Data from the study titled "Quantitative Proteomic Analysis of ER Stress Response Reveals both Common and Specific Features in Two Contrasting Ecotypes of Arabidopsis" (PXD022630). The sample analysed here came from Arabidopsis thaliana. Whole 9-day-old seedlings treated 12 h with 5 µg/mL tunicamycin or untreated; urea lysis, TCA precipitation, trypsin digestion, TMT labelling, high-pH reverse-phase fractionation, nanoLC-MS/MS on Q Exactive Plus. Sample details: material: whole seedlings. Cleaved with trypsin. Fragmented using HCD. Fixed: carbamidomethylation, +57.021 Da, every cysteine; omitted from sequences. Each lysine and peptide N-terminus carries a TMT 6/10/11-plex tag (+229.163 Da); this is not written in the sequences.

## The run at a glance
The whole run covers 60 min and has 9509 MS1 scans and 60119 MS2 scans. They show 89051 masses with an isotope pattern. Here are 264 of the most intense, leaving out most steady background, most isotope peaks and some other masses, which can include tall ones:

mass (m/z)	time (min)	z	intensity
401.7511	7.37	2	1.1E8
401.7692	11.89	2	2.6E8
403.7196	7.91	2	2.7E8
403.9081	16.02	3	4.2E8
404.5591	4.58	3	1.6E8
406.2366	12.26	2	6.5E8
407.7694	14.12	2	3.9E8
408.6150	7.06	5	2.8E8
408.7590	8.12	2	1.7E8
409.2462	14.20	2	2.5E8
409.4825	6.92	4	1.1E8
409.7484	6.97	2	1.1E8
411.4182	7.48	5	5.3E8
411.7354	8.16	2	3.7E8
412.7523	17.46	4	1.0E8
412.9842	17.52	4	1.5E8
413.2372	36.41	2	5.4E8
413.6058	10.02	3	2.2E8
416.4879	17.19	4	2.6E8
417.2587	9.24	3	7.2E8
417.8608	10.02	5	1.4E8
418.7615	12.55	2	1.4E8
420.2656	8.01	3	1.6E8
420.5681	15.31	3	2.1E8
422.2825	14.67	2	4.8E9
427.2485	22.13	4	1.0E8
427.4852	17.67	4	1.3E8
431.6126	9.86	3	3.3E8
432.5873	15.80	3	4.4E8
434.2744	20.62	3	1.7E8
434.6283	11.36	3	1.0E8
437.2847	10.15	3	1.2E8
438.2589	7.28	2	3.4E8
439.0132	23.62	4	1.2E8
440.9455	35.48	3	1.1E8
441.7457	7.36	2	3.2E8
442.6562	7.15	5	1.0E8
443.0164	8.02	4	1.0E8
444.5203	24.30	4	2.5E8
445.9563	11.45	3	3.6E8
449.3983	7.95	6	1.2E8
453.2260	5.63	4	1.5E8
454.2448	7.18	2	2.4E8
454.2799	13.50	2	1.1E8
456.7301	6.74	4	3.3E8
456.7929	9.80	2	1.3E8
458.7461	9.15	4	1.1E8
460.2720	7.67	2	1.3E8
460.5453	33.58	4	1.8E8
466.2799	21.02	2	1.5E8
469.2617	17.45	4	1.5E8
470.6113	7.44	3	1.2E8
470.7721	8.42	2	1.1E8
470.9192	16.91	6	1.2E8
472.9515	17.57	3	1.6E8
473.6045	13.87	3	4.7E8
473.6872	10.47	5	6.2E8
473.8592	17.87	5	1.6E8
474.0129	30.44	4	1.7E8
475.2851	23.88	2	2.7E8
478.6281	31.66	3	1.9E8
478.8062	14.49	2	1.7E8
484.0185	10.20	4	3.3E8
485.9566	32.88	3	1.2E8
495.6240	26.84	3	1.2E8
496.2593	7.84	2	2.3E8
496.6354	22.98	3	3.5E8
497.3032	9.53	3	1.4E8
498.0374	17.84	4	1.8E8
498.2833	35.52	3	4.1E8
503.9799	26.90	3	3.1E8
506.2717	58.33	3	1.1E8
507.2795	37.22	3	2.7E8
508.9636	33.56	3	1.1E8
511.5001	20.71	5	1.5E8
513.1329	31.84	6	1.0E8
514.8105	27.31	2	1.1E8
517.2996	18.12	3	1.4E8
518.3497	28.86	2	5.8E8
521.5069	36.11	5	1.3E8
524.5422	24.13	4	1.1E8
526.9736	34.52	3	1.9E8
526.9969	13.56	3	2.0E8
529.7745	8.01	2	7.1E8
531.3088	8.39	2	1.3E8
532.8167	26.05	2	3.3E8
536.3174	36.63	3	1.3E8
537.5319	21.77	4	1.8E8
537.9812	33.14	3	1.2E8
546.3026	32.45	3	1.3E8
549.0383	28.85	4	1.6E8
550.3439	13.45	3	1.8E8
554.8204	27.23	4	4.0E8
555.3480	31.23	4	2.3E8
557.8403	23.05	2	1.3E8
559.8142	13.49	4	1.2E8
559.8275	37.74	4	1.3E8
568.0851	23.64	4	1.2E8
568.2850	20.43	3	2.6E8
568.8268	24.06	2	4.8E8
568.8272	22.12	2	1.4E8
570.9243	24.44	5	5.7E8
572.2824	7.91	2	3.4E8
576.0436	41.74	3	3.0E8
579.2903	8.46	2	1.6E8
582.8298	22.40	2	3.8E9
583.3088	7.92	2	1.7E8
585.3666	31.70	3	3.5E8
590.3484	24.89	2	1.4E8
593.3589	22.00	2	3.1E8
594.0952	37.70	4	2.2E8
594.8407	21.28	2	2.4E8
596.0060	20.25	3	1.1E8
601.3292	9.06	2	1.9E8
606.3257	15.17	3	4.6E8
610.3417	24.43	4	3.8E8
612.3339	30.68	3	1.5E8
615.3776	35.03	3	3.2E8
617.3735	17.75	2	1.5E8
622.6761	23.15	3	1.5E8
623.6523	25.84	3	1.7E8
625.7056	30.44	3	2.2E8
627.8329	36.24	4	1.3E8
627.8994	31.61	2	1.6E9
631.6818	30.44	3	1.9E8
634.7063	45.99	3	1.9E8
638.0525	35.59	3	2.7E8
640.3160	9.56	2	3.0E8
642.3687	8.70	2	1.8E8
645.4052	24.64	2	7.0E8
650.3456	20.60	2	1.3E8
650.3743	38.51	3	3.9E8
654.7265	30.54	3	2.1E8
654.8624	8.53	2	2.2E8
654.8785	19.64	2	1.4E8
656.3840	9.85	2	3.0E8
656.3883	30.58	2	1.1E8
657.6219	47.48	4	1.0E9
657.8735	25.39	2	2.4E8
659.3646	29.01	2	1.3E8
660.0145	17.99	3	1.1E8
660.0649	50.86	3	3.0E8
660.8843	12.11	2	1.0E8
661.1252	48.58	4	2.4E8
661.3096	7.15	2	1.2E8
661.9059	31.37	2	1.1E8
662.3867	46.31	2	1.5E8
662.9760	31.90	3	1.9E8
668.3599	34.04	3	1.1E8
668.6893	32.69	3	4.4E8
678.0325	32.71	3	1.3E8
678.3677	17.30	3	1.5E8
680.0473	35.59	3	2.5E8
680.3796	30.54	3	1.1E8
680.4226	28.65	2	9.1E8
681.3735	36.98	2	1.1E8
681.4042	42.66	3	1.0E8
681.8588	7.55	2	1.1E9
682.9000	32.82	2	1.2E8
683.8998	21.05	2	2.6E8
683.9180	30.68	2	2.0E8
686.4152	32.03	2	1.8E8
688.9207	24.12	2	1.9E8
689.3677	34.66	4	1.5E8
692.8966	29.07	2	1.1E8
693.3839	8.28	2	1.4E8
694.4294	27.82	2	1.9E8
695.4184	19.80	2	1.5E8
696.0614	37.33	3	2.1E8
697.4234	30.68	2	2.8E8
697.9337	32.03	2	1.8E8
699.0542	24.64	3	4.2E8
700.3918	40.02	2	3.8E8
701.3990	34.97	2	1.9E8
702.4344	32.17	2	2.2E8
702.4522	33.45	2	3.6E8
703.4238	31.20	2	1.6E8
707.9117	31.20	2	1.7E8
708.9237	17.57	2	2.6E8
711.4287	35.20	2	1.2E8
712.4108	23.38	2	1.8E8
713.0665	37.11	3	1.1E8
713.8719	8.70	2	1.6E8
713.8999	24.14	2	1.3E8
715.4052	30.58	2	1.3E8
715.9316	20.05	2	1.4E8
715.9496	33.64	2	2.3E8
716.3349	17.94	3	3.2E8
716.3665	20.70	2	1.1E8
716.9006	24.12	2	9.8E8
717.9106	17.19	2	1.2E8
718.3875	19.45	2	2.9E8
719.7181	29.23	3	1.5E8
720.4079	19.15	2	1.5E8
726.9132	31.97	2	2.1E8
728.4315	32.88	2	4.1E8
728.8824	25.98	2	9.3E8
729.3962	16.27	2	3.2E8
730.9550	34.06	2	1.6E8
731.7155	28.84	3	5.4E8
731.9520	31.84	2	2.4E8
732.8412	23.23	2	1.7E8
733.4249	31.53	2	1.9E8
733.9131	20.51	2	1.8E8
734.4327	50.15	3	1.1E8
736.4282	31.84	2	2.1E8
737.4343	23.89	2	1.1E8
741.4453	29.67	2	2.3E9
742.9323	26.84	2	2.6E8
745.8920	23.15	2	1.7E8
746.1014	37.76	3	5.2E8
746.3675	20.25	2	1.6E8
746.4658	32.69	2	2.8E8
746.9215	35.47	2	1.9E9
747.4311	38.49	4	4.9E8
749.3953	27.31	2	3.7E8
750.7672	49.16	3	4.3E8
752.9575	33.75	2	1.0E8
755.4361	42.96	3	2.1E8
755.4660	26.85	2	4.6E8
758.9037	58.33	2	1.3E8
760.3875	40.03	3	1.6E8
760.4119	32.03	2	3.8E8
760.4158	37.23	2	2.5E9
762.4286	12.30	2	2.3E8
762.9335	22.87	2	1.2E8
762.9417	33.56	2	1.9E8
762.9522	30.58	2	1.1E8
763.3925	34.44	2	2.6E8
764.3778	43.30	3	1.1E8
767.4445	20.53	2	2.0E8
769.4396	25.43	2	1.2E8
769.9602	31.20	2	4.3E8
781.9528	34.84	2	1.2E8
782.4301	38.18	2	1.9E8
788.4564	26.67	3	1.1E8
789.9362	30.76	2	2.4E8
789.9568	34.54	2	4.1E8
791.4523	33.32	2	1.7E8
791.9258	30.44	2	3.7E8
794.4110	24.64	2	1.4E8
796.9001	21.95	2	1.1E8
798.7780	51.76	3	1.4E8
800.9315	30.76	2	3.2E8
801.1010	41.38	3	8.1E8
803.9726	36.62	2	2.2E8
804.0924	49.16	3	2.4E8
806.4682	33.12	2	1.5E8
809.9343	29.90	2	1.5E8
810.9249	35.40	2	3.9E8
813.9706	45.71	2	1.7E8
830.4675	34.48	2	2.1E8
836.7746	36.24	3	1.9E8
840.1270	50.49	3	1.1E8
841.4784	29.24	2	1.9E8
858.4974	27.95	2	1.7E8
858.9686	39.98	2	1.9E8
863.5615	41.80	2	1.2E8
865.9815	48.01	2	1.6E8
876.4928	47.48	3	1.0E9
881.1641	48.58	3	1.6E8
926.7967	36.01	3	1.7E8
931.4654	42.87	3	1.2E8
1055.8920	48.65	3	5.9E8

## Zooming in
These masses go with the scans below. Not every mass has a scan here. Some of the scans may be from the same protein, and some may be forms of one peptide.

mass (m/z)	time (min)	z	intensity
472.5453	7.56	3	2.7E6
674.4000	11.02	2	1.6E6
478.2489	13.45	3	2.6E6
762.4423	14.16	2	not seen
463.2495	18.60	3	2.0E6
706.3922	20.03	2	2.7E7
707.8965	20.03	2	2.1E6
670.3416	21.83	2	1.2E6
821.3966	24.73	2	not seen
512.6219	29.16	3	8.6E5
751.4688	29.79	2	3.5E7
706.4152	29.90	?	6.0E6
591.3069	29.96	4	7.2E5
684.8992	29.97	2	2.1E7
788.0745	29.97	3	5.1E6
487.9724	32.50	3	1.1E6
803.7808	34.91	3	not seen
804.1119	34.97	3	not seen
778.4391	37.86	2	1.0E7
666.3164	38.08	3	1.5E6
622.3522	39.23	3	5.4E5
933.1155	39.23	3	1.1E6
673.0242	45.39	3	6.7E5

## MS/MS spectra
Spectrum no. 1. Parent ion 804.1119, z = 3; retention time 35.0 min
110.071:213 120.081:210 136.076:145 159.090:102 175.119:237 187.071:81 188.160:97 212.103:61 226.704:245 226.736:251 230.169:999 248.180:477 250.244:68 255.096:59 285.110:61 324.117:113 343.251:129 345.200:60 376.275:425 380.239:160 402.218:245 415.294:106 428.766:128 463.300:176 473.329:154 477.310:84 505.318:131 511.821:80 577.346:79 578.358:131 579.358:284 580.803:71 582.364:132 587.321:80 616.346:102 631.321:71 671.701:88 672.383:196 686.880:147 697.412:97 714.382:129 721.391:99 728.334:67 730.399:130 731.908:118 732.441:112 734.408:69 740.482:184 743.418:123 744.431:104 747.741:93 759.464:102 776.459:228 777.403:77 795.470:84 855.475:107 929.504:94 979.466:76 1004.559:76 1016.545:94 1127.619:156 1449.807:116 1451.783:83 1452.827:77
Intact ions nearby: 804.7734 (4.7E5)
Best candidate: GDKPPPLETSWAGPMVLR with an M+1 precursor
Conf.: 99%
Not ruled out: none
Ions assigned: y1 = 175.12 | y6 = 672.38 | y7 = 743.42 | y8 = 929.50 | y9 = 1016.55 | y14^2 = 777.40 | y16^2 = 1004.56 | b2 = 402.22 | b3 = 759.46 | b3^2 = 380.24 | b4^2 = 428.77 | b7^2 = 582.36 | b9^2 = 697.41 | b10-18^2 = 731.91 | imm(W) = 159.09 | tag ion = 230.17 | y7 iso1 = 744.43

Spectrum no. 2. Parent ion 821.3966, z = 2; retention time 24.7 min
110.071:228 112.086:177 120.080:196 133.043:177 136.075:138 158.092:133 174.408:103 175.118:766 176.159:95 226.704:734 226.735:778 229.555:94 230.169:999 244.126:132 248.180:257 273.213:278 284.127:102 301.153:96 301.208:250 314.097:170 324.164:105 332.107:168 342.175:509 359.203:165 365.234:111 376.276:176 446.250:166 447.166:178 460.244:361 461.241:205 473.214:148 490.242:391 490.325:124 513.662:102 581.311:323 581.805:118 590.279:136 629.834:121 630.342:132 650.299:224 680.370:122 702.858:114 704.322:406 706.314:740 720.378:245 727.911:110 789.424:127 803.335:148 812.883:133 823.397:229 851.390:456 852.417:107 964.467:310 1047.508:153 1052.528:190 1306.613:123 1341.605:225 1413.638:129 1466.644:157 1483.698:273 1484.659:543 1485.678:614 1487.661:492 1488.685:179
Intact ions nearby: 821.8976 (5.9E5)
Best candidate: ACENFITLCER
Conf.: 99%
Not ruled out: none
Ions assigned: y1 = 175.12 | y8 = 1052.53 | y10 = 1341.61 | b1 = 301.21 | b2 = 461.24 | b3 = 590.28 | b4 = 704.32 | b5 = 851.39 | b6 = 964.47 | y1-17 = 158.09 | y3-17 = 447.17 | b7-18 = 1047.51 | a1 = 273.21 | a5 = 823.40 | precursor-17^2 = 812.88 | imm(R-17) = 112.09 | imm(F) = 120.08 | imm(C(cam)) = 133.04 | tag ion = 230.17

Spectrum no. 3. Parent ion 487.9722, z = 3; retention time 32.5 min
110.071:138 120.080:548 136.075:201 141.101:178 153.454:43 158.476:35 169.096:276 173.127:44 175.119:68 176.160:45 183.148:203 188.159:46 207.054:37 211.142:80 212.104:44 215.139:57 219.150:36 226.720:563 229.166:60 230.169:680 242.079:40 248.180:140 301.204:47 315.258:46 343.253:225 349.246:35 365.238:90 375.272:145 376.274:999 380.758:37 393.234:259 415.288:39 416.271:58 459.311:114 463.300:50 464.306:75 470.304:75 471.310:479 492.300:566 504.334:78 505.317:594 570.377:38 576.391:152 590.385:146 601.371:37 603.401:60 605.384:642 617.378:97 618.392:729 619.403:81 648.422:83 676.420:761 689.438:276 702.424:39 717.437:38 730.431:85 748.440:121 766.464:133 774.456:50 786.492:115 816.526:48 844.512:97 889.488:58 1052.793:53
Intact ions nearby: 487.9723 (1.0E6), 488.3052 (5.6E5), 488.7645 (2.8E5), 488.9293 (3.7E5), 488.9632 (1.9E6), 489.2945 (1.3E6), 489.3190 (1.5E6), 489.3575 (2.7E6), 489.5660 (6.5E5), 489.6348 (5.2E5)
Best candidate: YVLAPALEK
Conf.: 99%
Not ruled out: none
Ions assigned: y1 = 376.27 | y2 = 505.32 | y4 = 689.44 | y5 = 786.49 | b1 = 393.23 | b2 = 492.30 | b3 = 605.38 | b4 = 676.42 | b6 = 844.51 | y3-17 = 601.37 | a1 = 365.24 | a2 = 464.31 | a4 = 648.42 | a6 = 816.53 | int. AP-28 = 141.10 | int. AP = 169.10 | imm(Y) = 136.08 | tag ion = 230.17

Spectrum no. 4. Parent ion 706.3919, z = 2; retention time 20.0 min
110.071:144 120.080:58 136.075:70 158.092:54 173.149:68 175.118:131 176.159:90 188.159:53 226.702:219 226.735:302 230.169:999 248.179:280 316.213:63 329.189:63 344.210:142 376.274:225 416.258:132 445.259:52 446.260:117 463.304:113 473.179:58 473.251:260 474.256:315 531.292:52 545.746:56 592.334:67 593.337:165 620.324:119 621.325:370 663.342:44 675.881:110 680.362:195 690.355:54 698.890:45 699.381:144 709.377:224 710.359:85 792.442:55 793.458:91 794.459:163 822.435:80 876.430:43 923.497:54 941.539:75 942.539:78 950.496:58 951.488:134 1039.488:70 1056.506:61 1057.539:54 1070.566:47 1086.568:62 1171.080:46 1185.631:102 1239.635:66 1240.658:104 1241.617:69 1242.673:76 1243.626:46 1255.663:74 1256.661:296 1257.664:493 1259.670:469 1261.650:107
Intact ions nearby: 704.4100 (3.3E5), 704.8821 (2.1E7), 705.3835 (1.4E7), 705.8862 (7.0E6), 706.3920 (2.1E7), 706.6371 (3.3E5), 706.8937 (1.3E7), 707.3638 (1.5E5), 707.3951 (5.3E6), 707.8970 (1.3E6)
Best candidate: NEFSLESK
Conf.: 60%
Not ruled out: NEFSIESK (confidence 30%)
Ions assigned (best match): y1 = 376.27 | y2 = 463.30 | y3 = 592.33 | y5 = 792.44 | b1 = 344.21 | b2 = 473.25 | b3 = 620.32 | a1 = 316.21 | a2 = 445.26 | imm(F) = 120.08 | tag ion = 230.17

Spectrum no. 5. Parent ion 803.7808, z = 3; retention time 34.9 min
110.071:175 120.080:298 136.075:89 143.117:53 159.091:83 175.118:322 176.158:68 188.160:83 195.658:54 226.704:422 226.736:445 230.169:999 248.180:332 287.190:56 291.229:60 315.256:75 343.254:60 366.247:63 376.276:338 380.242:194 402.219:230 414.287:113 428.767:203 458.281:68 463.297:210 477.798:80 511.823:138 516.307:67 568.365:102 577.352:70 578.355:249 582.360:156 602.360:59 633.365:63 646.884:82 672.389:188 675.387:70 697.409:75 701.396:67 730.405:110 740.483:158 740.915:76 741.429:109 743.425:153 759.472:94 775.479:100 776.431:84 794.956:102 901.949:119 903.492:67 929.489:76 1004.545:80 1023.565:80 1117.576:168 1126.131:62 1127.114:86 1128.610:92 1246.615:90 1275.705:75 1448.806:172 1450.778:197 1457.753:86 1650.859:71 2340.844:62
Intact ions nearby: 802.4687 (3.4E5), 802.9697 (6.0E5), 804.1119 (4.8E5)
Best candidate: GDKPPPLETSWAGPMVLR
Conf.: 99%
Not ruled out: none
Ions assigned: y1 = 175.12 | y6 = 672.39 | y7 = 743.43 | y8 = 929.49 | y10 = 1117.58 | y11 = 1246.62 | y15 = 1650.86 | y16^2 = 1004.55 | b1 = 287.19 | b2 = 402.22 | b3 = 759.47 | b3^2 = 380.24 | b4^2 = 428.77 | b7^2 = 582.36 | b8^2 = 646.88 | b9^2 = 697.41 | b10^2 = 740.92 | b8-17 = 1275.71 | imm(W) = 159.09 | tag ion = 230.17 | b10^2 iso1 = 741.43

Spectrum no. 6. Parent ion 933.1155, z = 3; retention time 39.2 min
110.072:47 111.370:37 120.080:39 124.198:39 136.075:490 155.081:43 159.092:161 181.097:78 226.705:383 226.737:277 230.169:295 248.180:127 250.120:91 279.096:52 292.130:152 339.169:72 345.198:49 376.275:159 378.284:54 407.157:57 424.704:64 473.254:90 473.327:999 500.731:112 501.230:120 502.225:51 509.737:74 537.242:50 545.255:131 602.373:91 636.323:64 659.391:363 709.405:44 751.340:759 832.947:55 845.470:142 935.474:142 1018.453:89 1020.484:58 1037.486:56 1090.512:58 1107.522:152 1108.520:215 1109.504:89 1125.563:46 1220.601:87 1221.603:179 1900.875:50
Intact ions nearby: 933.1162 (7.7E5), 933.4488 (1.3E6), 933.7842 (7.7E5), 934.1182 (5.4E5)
Best candidate: DQYDPTSALYQYDYWGEPK
Conf.: 99%
Not ruled out: none
Ions assigned: y1 = 376.28 | y2 = 473.33 | y3 = 602.37 | y4 = 659.39 | y5 = 845.47 | b1 = 345.20 | b2 = 473.25 | b3 = 636.32 | b4 = 751.34 | b8 = 1107.52 | b9 = 1220.60 | b7-18 = 1018.45 | int. YD = 279.10 | int. QY = 292.13 | int. QYD = 407.16 | imm(Y) = 136.08 | imm(W) = 159.09 | tag ion = 230.17

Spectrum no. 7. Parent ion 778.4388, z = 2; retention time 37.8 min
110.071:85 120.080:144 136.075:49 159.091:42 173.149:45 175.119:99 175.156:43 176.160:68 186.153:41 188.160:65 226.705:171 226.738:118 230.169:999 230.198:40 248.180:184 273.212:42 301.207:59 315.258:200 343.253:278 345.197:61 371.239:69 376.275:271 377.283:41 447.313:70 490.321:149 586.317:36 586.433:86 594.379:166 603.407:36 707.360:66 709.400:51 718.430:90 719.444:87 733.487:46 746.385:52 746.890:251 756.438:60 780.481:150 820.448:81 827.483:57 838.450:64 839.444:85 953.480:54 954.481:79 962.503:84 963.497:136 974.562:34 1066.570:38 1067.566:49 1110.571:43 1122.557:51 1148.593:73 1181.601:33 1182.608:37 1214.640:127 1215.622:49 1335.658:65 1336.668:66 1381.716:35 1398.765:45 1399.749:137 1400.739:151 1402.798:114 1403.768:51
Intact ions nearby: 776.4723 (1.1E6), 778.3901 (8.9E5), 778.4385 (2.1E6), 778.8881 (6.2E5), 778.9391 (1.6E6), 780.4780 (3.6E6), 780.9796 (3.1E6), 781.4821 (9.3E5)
Best candidate: IFIDEDFAK
Conf.: 99%
Not ruled out: none
Ions assigned: y1 = 376.28 | y2 = 447.31 | y3 = 594.38 | y4 = 709.40 | y5 = 838.45 | y6 = 953.48 | y7 = 1066.57 | b1 = 343.25 | b2 = 490.32 | b3 = 603.41 | b4 = 718.43 | b6 = 962.50 | y5-18 = 820.45 | a1 = 315.26 | imm(F) = 120.08 | tag ion = 230.17 | y1 iso1 = 377.28 | y7 iso1 = 1067.57

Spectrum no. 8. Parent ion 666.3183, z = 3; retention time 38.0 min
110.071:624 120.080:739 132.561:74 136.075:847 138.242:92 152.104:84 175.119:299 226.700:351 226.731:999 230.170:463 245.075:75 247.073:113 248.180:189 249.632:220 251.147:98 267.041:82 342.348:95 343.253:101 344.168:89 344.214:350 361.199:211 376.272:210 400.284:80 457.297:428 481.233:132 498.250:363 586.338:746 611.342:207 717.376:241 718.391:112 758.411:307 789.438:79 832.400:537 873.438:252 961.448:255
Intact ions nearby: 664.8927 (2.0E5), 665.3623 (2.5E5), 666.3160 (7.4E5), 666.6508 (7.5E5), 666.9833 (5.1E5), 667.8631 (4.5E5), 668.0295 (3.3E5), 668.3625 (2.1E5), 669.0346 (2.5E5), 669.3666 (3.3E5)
Best candidate: NIEMDEYDFLHWR
Conf.: 99%
Not ruled out: none
Ions assigned: y1 = 175.12 | y2 = 361.20 | y3^2 = 249.63 | y4 = 611.34 | y5 = 758.41 | y6 = 873.44 | b1 = 344.21 | b2 = 457.30 | b3 = 586.34 | b4 = 717.38 | b5 = 832.40 | b6 = 961.45 | y2-17 = 344.17 | y3-17 = 481.23 | int. DE = 245.08 | int. MD = 247.07 | int. LH = 251.15 | imm(H) = 110.07 | imm(F) = 120.08 | imm(Y) = 136.08 | tag ion = 230.17 | b4 iso1 = 718.39

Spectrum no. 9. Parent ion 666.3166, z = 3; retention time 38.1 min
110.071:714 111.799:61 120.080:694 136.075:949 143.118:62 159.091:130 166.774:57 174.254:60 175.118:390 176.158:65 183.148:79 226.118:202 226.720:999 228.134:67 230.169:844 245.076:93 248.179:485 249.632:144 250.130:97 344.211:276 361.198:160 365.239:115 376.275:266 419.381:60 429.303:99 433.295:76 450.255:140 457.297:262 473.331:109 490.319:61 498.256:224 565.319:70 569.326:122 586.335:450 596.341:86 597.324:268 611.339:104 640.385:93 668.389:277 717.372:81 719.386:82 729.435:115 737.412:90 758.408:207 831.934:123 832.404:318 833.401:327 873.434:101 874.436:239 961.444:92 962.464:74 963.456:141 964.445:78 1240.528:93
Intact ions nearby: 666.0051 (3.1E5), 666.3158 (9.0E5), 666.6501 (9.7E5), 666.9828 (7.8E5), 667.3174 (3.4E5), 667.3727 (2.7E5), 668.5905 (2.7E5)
The same precursor as scan 8 and at about the same time. Recurring here: scan 8's b5, b6, y1, y2, y3^2, y4, y5 and y6.
Best candidate: NIEMDEYDFLHWR
Conf.: 99%
Not ruled out: none
Ions assigned: y1 = 175.12 | y2 = 361.20 | y3 = 498.26 | y3^2 = 249.63 | y4 = 611.34 | y5 = 758.41 | y6 = 873.43 | b1 = 344.21 | b2 = 457.30 | b3 = 586.34 | b4 = 717.37 | b5 = 832.40 | b6 = 961.44 | a2 = 429.30 | int. DE = 245.08 | imm(H) = 110.07 | imm(F) = 120.08 | imm(Y) = 136.08 | imm(W) = 159.09 | tag ion = 230.17 | y3^2 iso1 = 250.13 | b5 iso1 = 833.40

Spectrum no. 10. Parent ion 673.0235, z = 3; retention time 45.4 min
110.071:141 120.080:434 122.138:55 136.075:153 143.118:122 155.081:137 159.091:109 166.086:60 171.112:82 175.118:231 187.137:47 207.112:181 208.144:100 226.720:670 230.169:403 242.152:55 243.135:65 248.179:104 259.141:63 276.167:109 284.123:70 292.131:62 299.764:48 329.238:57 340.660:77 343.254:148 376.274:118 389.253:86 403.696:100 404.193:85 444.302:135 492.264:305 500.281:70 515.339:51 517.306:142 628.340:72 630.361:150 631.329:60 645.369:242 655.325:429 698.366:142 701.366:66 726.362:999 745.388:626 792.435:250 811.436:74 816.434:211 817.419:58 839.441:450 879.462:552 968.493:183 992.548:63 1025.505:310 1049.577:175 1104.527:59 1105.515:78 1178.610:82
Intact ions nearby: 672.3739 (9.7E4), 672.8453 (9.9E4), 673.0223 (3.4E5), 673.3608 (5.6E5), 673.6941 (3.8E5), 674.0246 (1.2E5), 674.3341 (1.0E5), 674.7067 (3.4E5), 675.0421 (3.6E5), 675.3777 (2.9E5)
Best candidate: FDYALEGISFQQLTR
Conf.: 99%
Not ruled out: none
Ions assigned: y1 = 175.12 | y2 = 276.17 | y3 = 389.25 | y4 = 517.31 | y5 = 645.37 | y6 = 792.44 | y7 = 879.46 | y8 = 992.55 | y9 = 1049.58 | y10 = 1178.61 | b2 = 492.26 | b3 = 655.33 | b4 = 726.36 | b5 = 839.44 | b6 = 968.49 | b7 = 1025.51 | y2-17 = 259.14 | y4-17 = 500.28 | y5-17 = 628.34 | a4 = 698.37 | int. GI-28 = 143.12 | int. GI = 171.11 | int. QL = 242.15 | int. LE = 243.14 | int. FQQ = 404.19 | imm(F) = 120.08 | imm(Y) = 136.08 | tag ion = 230.17

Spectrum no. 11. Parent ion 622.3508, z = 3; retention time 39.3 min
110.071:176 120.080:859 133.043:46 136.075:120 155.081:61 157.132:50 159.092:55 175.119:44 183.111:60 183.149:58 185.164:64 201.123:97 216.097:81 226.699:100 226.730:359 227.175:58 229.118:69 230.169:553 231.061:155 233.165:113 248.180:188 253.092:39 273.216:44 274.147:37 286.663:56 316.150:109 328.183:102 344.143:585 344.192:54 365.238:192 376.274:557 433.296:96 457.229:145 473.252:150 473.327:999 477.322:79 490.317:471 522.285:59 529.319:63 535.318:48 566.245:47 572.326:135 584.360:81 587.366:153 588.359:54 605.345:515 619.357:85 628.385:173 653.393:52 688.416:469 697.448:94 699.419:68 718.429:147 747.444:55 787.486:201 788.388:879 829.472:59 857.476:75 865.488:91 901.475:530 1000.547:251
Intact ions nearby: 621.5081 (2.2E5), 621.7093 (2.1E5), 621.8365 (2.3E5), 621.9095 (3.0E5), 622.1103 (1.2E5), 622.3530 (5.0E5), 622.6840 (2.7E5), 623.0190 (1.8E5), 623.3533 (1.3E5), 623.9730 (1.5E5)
Best candidate: DQVTDLVFLDGGK
Conf.: 99%
Not ruled out: none
Ions assigned: y1 = 376.27 | y2 = 433.30 | y3 = 490.32 | y4 = 605.35 | y5 = 718.43 | y6 = 865.49 | b2 = 473.25 | b3 = 572.33 | b5 = 788.39 | b6 = 901.48 | b7 = 1000.55 | int. VT-18 = 183.11 | int. VT = 201.12 | int. DL = 229.12 | int. VTD = 316.15 | int. DLV = 328.18 | imm(F) = 120.08 | tag ion = 230.17

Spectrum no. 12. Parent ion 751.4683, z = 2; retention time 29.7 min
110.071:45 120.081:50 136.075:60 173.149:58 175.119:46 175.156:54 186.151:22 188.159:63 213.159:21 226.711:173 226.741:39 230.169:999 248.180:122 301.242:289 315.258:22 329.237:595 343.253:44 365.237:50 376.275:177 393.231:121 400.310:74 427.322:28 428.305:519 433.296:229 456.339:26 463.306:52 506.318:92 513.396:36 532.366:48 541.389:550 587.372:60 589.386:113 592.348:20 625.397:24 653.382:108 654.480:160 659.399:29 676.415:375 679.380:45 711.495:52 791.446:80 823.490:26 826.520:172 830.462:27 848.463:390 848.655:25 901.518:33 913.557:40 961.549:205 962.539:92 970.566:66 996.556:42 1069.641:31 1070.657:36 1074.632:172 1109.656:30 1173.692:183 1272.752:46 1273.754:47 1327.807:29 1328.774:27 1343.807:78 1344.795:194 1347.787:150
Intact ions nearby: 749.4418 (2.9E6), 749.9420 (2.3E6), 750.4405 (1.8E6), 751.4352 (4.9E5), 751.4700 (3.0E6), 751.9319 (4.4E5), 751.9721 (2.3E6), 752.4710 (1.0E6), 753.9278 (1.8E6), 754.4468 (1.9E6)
Best candidate: VVLIGDSGVGK
Conf.: 99%
Not ruled out: none
Ions assigned: y1 = 376.28 | y2 = 433.30 | y3 = 532.37 | y4 = 589.39 | y5 = 676.42 | y6 = 791.45 | y7 = 848.46 | y8 = 961.55 | y9 = 1074.63 | y10 = 1173.69 | b1 = 329.24 | b2 = 428.31 | b3 = 541.39 | b4 = 654.48 | b5 = 711.50 | b6 = 826.52 | b7 = 913.56 | b8 = 970.57 | b9 = 1069.64 | y7-18 = 830.46 | a1 = 301.24 | a2 = 400.31 | a3 = 513.40 | int. VL = 213.16 | tag ion = 230.17 | y8 iso1 = 962.54 | b9 iso1 = 1070.66

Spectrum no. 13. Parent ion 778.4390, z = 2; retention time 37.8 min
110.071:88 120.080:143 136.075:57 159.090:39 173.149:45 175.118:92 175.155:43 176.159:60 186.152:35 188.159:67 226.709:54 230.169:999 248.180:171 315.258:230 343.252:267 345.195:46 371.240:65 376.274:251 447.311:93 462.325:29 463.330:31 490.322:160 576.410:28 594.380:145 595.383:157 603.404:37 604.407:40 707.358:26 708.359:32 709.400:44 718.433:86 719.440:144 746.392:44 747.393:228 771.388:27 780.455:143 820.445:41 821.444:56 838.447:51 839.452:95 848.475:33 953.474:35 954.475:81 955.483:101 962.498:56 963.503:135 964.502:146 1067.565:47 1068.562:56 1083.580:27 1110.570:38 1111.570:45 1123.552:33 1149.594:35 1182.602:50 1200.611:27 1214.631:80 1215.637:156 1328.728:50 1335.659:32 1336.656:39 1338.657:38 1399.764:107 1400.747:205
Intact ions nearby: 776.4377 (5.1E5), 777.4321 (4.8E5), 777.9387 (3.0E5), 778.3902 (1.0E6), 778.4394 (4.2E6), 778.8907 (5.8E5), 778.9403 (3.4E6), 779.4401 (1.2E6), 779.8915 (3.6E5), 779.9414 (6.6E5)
The same precursor as scan 7 and at about the same time. Recurring here: that scan's b4, b6, y1, y2, y3, y4, y5 and y6.
Best candidate: IFIDEDFAK
Conf.: 99%
Not ruled out: none
Ions assigned: y1 = 376.27 | y2 = 447.31 | y3 = 594.38 | y4 = 709.40 | y5 = 838.45 | y6 = 953.47 | b1 = 343.25 | b2 = 490.32 | b3 = 603.40 | b4 = 718.43 | b6 = 962.50 | a1 = 315.26 | a2 = 462.33 | imm(F) = 120.08 | tag ion = 230.17

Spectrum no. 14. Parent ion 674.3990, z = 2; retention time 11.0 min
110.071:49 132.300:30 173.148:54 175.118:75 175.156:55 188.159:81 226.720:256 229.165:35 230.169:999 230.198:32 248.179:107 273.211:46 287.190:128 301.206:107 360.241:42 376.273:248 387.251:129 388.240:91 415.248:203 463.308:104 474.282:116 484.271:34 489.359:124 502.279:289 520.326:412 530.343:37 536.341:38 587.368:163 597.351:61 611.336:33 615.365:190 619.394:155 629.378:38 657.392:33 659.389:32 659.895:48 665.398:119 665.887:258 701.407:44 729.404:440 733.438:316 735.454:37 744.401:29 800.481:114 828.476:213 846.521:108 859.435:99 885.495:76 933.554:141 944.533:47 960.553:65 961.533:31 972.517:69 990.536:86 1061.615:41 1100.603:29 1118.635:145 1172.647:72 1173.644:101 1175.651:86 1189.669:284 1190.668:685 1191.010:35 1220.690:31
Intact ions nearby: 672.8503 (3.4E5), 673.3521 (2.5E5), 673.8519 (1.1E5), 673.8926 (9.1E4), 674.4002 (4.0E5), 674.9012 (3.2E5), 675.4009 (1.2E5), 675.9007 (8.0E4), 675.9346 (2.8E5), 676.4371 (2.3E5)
Best candidate: GQSINVGSK
Conf.: 99%
Not ruled out: none
Ions assigned: y1 = 376.27 | y2 = 463.31 | y3 = 520.33 | y4 = 619.39 | y5 = 733.44 | y6 = 846.52 | y7 = 933.55 | y8 = 1061.62 | b1 = 287.19 | b2 = 415.25 | b3 = 502.28 | b4 = 615.37 | b5 = 729.40 | b6 = 828.48 | b7 = 885.50 | b8 = 972.52 | b3-18 = 484.27 | b4-18 = 597.35 | a2 = 387.25 | a3 = 474.28 | a4 = 587.37 | a5 = 701.41 | a6 = 800.48 | a8 = 944.53 | precursor-18^2 = 665.40 | precursor-17^2 = 665.89 | tag ion = 230.17

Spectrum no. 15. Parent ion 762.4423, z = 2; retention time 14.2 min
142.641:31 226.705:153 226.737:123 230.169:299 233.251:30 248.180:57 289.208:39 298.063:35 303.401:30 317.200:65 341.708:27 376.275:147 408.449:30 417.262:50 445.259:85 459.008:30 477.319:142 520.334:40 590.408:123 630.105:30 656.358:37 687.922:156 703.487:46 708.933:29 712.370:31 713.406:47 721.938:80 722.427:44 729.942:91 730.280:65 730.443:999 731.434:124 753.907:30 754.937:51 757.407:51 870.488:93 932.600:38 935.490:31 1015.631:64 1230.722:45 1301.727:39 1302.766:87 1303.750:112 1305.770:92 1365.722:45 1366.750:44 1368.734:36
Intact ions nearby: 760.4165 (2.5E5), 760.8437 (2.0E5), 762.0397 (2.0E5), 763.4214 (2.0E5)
Best candidate: SQM[Oxidation]QTIITK
Conf.: 99%
Not ruled out: none
Ions assigned: y1 = 376.28 | y2 = 477.32 | y3 = 590.41 | y4 = 703.49 | y6 = 932.60 | b1 = 317.20 | b2 = 445.26 | y7-64 = 1015.63 | b4-64 = 656.36 | b5-64 = 757.41 | b6-64 = 870.49 | a1 = 289.21 | a2 = 417.26 | precursor-64^2 = 730.44 | tag ion = 230.17

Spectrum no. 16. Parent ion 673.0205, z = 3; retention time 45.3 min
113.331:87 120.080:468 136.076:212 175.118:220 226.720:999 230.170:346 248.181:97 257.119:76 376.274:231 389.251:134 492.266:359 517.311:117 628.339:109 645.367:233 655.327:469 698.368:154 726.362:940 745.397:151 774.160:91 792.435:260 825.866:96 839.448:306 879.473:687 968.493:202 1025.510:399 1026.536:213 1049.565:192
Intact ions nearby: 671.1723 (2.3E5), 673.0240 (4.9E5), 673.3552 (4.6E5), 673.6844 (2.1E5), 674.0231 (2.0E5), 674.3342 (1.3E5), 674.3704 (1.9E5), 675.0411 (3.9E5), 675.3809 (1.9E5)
The same precursor as scan 10 and at about the same time. Recurring here: scan 10's b7, y1, y3, y4, y5, y6, y7 and y9.
Best candidate: FDYALEGISFQQLTR
Conf.: 99%
Not ruled out: none
Ions assigned: y1 = 175.12 | y3 = 389.25 | y4 = 517.31 | y5 = 645.37 | y6 = 792.44 | y7 = 879.47 | y9 = 1049.57 | b2 = 492.27 | b3 = 655.33 | b4 = 726.36 | b5 = 839.45 | b6 = 968.49 | b7 = 1025.51 | y5-17 = 628.34 | a4 = 698.37 | imm(F) = 120.08 | imm(Y) = 136.08 | tag ion = 230.17

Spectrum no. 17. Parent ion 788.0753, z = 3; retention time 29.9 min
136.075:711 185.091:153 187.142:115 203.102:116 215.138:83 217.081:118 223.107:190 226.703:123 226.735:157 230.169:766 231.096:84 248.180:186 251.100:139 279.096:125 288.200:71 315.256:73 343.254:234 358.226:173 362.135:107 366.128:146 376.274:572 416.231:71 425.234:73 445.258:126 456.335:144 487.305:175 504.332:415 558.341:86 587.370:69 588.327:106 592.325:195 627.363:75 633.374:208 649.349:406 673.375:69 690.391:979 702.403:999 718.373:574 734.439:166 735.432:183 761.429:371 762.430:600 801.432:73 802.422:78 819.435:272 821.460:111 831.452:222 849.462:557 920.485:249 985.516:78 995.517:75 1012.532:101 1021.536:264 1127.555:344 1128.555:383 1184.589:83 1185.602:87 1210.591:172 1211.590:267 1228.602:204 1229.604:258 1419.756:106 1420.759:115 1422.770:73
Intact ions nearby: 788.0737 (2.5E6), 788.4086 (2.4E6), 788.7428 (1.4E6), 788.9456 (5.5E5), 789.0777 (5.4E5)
Best candidate: QSFGLSYDTITTEGEQK
Conf.: 99%
Not ruled out: none
Ions assigned: y1 = 376.27 | y2 = 504.33 | y3 = 633.37 | y4 = 690.39 | y5 = 819.44 | y6 = 920.49 | y7 = 1021.54 | b1 = 358.23 | b2 = 445.26 | b3 = 592.33 | b4 = 649.35 | b5 = 762.43 | b6 = 849.46 | b7 = 1012.53 | b8 = 1127.56 | b9 = 1228.60 | y2-17 = 487.31 | y4-17 = 673.38 | y5-18 = 801.43 | y5-17 = 802.42 | b6-18 = 831.45 | b9-18 = 1210.59 | a5 = 734.44 | a6 = 821.46 | int. TT-18 = 185.09 | int. TI-28 = 187.14 | int. TT = 203.10 | int. TI = 215.14 | int. DT = 217.08 | int. SY-28 = 223.11 | int. TE = 231.10 | int. SY = 251.10 | int. YD = 279.10 | int. SYD = 366.13 | imm(Y) = 136.08 | tag ion = 230.17 | b8 iso1 = 1128.56 | b9 iso1 = 1229.60

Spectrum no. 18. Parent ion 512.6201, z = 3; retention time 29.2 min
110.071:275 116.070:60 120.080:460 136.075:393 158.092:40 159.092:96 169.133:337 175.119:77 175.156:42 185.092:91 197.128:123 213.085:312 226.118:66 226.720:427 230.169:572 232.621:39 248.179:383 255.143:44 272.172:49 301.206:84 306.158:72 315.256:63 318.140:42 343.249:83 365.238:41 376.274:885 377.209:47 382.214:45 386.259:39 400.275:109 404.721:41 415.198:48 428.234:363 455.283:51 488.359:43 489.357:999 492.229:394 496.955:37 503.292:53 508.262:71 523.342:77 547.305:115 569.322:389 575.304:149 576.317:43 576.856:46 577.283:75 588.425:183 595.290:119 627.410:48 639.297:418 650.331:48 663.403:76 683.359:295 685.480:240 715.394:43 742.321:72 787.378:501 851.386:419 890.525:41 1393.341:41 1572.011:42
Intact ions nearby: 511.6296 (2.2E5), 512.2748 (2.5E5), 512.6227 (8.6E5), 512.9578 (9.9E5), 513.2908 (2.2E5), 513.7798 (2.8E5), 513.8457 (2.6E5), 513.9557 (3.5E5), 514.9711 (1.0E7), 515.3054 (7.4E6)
Best candidate: M[Oxidation]DFPDPVIK
Conf.: 99%
Not ruled out: none
Ions assigned: y1 = 376.27 | y2 = 489.36 | y3 = 588.43 | y4 = 685.48 | y4^2 = 343.25 | b1 = 377.21 | b2 = 492.23 | b3 = 639.30 | b5 = 851.39 | b2-64 = 428.23 | b3-64 = 575.30 | b5-64 = 787.38 | imm(F) = 120.08 | tag ion = 230.17 | b3-64 iso1 = 576.32

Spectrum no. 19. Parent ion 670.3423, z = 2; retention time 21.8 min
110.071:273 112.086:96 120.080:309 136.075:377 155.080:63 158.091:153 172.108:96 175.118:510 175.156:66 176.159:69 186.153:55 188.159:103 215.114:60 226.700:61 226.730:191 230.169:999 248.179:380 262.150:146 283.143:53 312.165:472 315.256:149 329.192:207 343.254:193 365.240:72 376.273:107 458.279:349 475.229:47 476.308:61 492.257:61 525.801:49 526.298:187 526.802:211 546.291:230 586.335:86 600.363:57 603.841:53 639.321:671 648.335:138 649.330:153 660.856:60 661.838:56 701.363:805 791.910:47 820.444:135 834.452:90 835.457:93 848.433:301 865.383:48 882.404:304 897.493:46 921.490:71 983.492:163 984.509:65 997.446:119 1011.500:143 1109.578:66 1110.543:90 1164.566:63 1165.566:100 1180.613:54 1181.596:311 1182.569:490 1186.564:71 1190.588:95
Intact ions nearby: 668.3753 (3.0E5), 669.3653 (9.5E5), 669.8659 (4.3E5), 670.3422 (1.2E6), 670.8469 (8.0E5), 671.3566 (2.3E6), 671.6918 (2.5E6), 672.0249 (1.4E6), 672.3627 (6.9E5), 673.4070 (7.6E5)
Best candidate: LDQDFYPGR
Conf.: 99%
Not ruled out: none
Ions assigned: y1 = 175.12 | y3 = 329.19 | y4 = 492.26 | y5 = 639.32 | y7 = 882.40 | y8 = 997.45 | b1 = 343.25 | b2 = 458.28 | b3 = 586.34 | b4 = 701.36 | b5 = 848.43 | b6 = 1011.50 | b8 = 1165.57 | y1-17 = 158.09 | y2-17 = 215.11 | y3-17 = 312.17 | y4-17 = 475.23 | y7-17 = 865.38 | a1 = 315.26 | a5 = 820.44 | a6 = 983.49 | precursor-17^2 = 661.84 | int. PG = 155.08 | imm(R-17) = 112.09 | imm(F) = 120.08 | imm(Y) = 136.08 | tag ion = 230.17 | a6 iso1 = 984.51

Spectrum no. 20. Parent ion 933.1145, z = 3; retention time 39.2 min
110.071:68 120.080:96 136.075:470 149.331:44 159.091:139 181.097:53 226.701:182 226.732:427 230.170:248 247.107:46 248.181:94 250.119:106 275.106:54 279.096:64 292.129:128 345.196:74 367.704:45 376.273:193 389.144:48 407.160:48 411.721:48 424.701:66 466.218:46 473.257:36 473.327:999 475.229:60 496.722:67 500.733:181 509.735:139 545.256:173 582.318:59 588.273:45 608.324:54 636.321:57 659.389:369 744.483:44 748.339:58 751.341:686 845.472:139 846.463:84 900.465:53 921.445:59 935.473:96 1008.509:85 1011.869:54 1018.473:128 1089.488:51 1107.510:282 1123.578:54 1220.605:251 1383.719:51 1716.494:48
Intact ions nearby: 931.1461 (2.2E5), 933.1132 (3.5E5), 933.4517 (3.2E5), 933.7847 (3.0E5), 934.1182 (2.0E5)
Same precursor as scan 6 and at about the same time. Recurring here: scan 6's b3, b4, b8, b9, y1, y2, y4 and y5.
Best candidate: DQYDPTSALYQYDYWGEPK
Conf.: 99%
Not ruled out: none
Ions assigned: y1 = 376.27 | y2 = 473.33 | y4 = 659.39 | y5 = 845.47 | y6 = 1008.51 | y7 = 1123.58 | b1 = 345.20 | b2 = 473.26 | b3 = 636.32 | b4 = 751.34 | b8 = 1107.51 | b9 = 1220.61 | b7-18 = 1018.47 | b8-18 = 1089.49 | a3 = 608.32 | int. YD = 279.10 | int. QY = 292.13 | int. QYD = 407.16 | imm(Y) = 136.08 | imm(W) = 159.09 | tag ion = 230.17 | y5 iso1 = 846.46

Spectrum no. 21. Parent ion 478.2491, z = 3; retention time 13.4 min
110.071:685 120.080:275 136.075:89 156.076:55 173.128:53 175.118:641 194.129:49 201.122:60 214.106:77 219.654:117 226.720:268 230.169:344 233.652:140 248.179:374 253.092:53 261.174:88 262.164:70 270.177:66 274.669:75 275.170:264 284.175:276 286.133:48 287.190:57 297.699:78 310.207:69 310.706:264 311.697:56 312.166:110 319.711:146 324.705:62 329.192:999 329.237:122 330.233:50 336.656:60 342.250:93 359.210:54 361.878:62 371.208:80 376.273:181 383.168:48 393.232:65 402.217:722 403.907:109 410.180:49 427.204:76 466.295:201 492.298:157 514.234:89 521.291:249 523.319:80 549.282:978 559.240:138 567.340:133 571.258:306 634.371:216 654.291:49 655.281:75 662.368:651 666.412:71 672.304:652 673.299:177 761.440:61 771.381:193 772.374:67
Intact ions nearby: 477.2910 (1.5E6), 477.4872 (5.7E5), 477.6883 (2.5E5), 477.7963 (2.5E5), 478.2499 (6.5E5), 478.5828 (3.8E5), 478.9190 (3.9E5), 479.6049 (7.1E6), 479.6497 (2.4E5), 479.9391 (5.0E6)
Best candidate: GDFLVTGSHDR
Conf.: 99%
Not ruled out: none
Ions assigned: y1 = 175.12 | y3 = 427.20 | y3^2 = 214.11 | y4 = 514.23 | y5 = 571.26 | y5^2 = 286.13 | y6 = 672.30 | y6^2 = 336.66 | y7 = 771.38 | b1 = 287.19 | b2 = 402.22 | b3 = 549.28 | b4 = 662.37 | b5 = 761.44 | y3-17 = 410.18 | y6-18 = 654.29 | y6-17 = 655.28 | a3 = 521.29 | a4 = 634.37 | int. VT-28 = 173.13 | int. VT = 201.12 | int. HD = 253.09 | int. TGSH = 383.17 | imm(H) = 110.07 | imm(F) = 120.08 | tag ion = 230.17 | y6 iso1 = 673.30 | y7 iso1 = 772.37

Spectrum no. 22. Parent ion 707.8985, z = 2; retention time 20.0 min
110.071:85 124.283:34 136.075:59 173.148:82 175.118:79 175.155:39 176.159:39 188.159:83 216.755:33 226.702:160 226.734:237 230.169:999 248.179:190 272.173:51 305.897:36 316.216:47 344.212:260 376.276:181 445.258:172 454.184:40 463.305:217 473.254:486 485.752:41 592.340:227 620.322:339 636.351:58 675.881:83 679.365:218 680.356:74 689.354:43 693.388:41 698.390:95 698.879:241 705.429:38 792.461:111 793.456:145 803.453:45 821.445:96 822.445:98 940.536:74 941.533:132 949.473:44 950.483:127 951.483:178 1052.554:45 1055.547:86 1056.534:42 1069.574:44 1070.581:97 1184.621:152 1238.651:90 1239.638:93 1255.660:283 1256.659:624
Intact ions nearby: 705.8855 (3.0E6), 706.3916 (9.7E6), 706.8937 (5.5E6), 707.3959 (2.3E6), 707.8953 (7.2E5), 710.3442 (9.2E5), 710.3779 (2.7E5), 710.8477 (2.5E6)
Best candidate: NEFSIESK with an M+3 precursor
Conf.: 50%
Not ruled out: NEFSLESK with an M+3 precursor (confidence 50%)
Ions assigned (best match): y1 = 376.28 | y2 = 463.31 | y3 = 592.34 | y4 = 705.43 | y5 = 792.46 | b1 = 344.21 | b2 = 473.25 | b3 = 620.32 | b6 = 949.47 | a1 = 316.22 | a2 = 445.26 | tag ion = 230.17 | y5 iso1 = 793.46 | b6 iso1 = 950.48 | b6 iso2 = 951.48

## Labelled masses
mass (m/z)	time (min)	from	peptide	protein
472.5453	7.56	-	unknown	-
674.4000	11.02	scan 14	GQSINVGSK	RABA1G
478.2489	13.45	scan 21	GDFLVTGSHDR	Small-subunit processome Utp12 domain-containing protein (A0A654FBA3)
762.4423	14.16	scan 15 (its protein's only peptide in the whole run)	SQM[Oxidation]QTIITK	ATAB2 (rests on one peptide)
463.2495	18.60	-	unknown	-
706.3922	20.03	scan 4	NEFSLESK (I or L uncertain)	RABA1G (or a close relative)
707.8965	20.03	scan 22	NEFSIESK with an M+3 precursor (I or L uncertain)	RABA1G (or a close relative)
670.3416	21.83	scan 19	LDQDFYPGR	PTAC10
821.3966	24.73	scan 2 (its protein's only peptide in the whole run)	ACENFITLCER	CYP65 (rests on one peptide)
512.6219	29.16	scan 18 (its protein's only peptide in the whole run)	M[Oxidation]DFPDPVIK	CPEFG (rests on one peptide)
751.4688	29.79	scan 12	VVLIGDSGVGK	RABA1G (or a close relative)
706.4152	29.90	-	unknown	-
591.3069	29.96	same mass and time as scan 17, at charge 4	QSFGLSYDTITTEGEQK	hypothetical protein (A0A178UH81)
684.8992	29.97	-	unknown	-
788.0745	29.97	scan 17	QSFGLSYDTITTEGEQK	hypothetical protein (A0A178UH81)
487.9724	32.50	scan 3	YVLAPALEK	Small-subunit processome Utp12 domain-containing protein (A0A654FBA3)
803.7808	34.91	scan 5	GDKPPPLETSWAGPMVLR	PTAC10
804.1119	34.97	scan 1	GDKPPPLETSWAGPMVLR with an M+1 precursor	PTAC10
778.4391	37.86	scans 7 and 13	IFIDEDFAK	hypothetical protein (A0A178UH81)
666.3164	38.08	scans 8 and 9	NIEMDEYDFLHWR	PTAC10
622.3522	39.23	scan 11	DQVTDLVFLDGGK	Small-subunit processome Utp12 domain-containing protein (A0A654FBA3)
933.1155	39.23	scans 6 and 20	DQYDPTSALYQYDYWGEPK	PTAC10
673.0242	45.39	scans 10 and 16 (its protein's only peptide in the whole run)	FDYALEGISFQQLTR	Protein kinase superfamily protein (A0A654F213) (rests on one peptide)

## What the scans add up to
- Scans 1, 5, 6, 8, 9, 19 and 20: 4 peptides of Protein PLASTID TRANSCRIPTIONALLY ACTIVE 10 (PTAC10, F4JF21). These scans cover residues 144-161, 244-252, 503-515 and 553-571 of its 668 residues.
- Scans 3, 11 and 21: 3 peptides of Small-subunit processome Utp12 domain-containing protein (At3g21540, A0A654FBA3). These scans cover residues 32-40, 149-161 and 678-688 of its 955 residues.
- Scans 4, 12, 14 and 22: 4 peptides of Ras-related protein RABA1g (RABA1G, Q9LK99). These scans cover residues 16-26, 36-43 and 195-203 of its 217 residues. 3 of the peptides could also come from a close relative.
- Scans 7, 13 and 17: 2 peptides of hypothetical protein (At5g39590, A0A178UH81). These scans cover residues 53-69 and 439-447 of its 542 residues.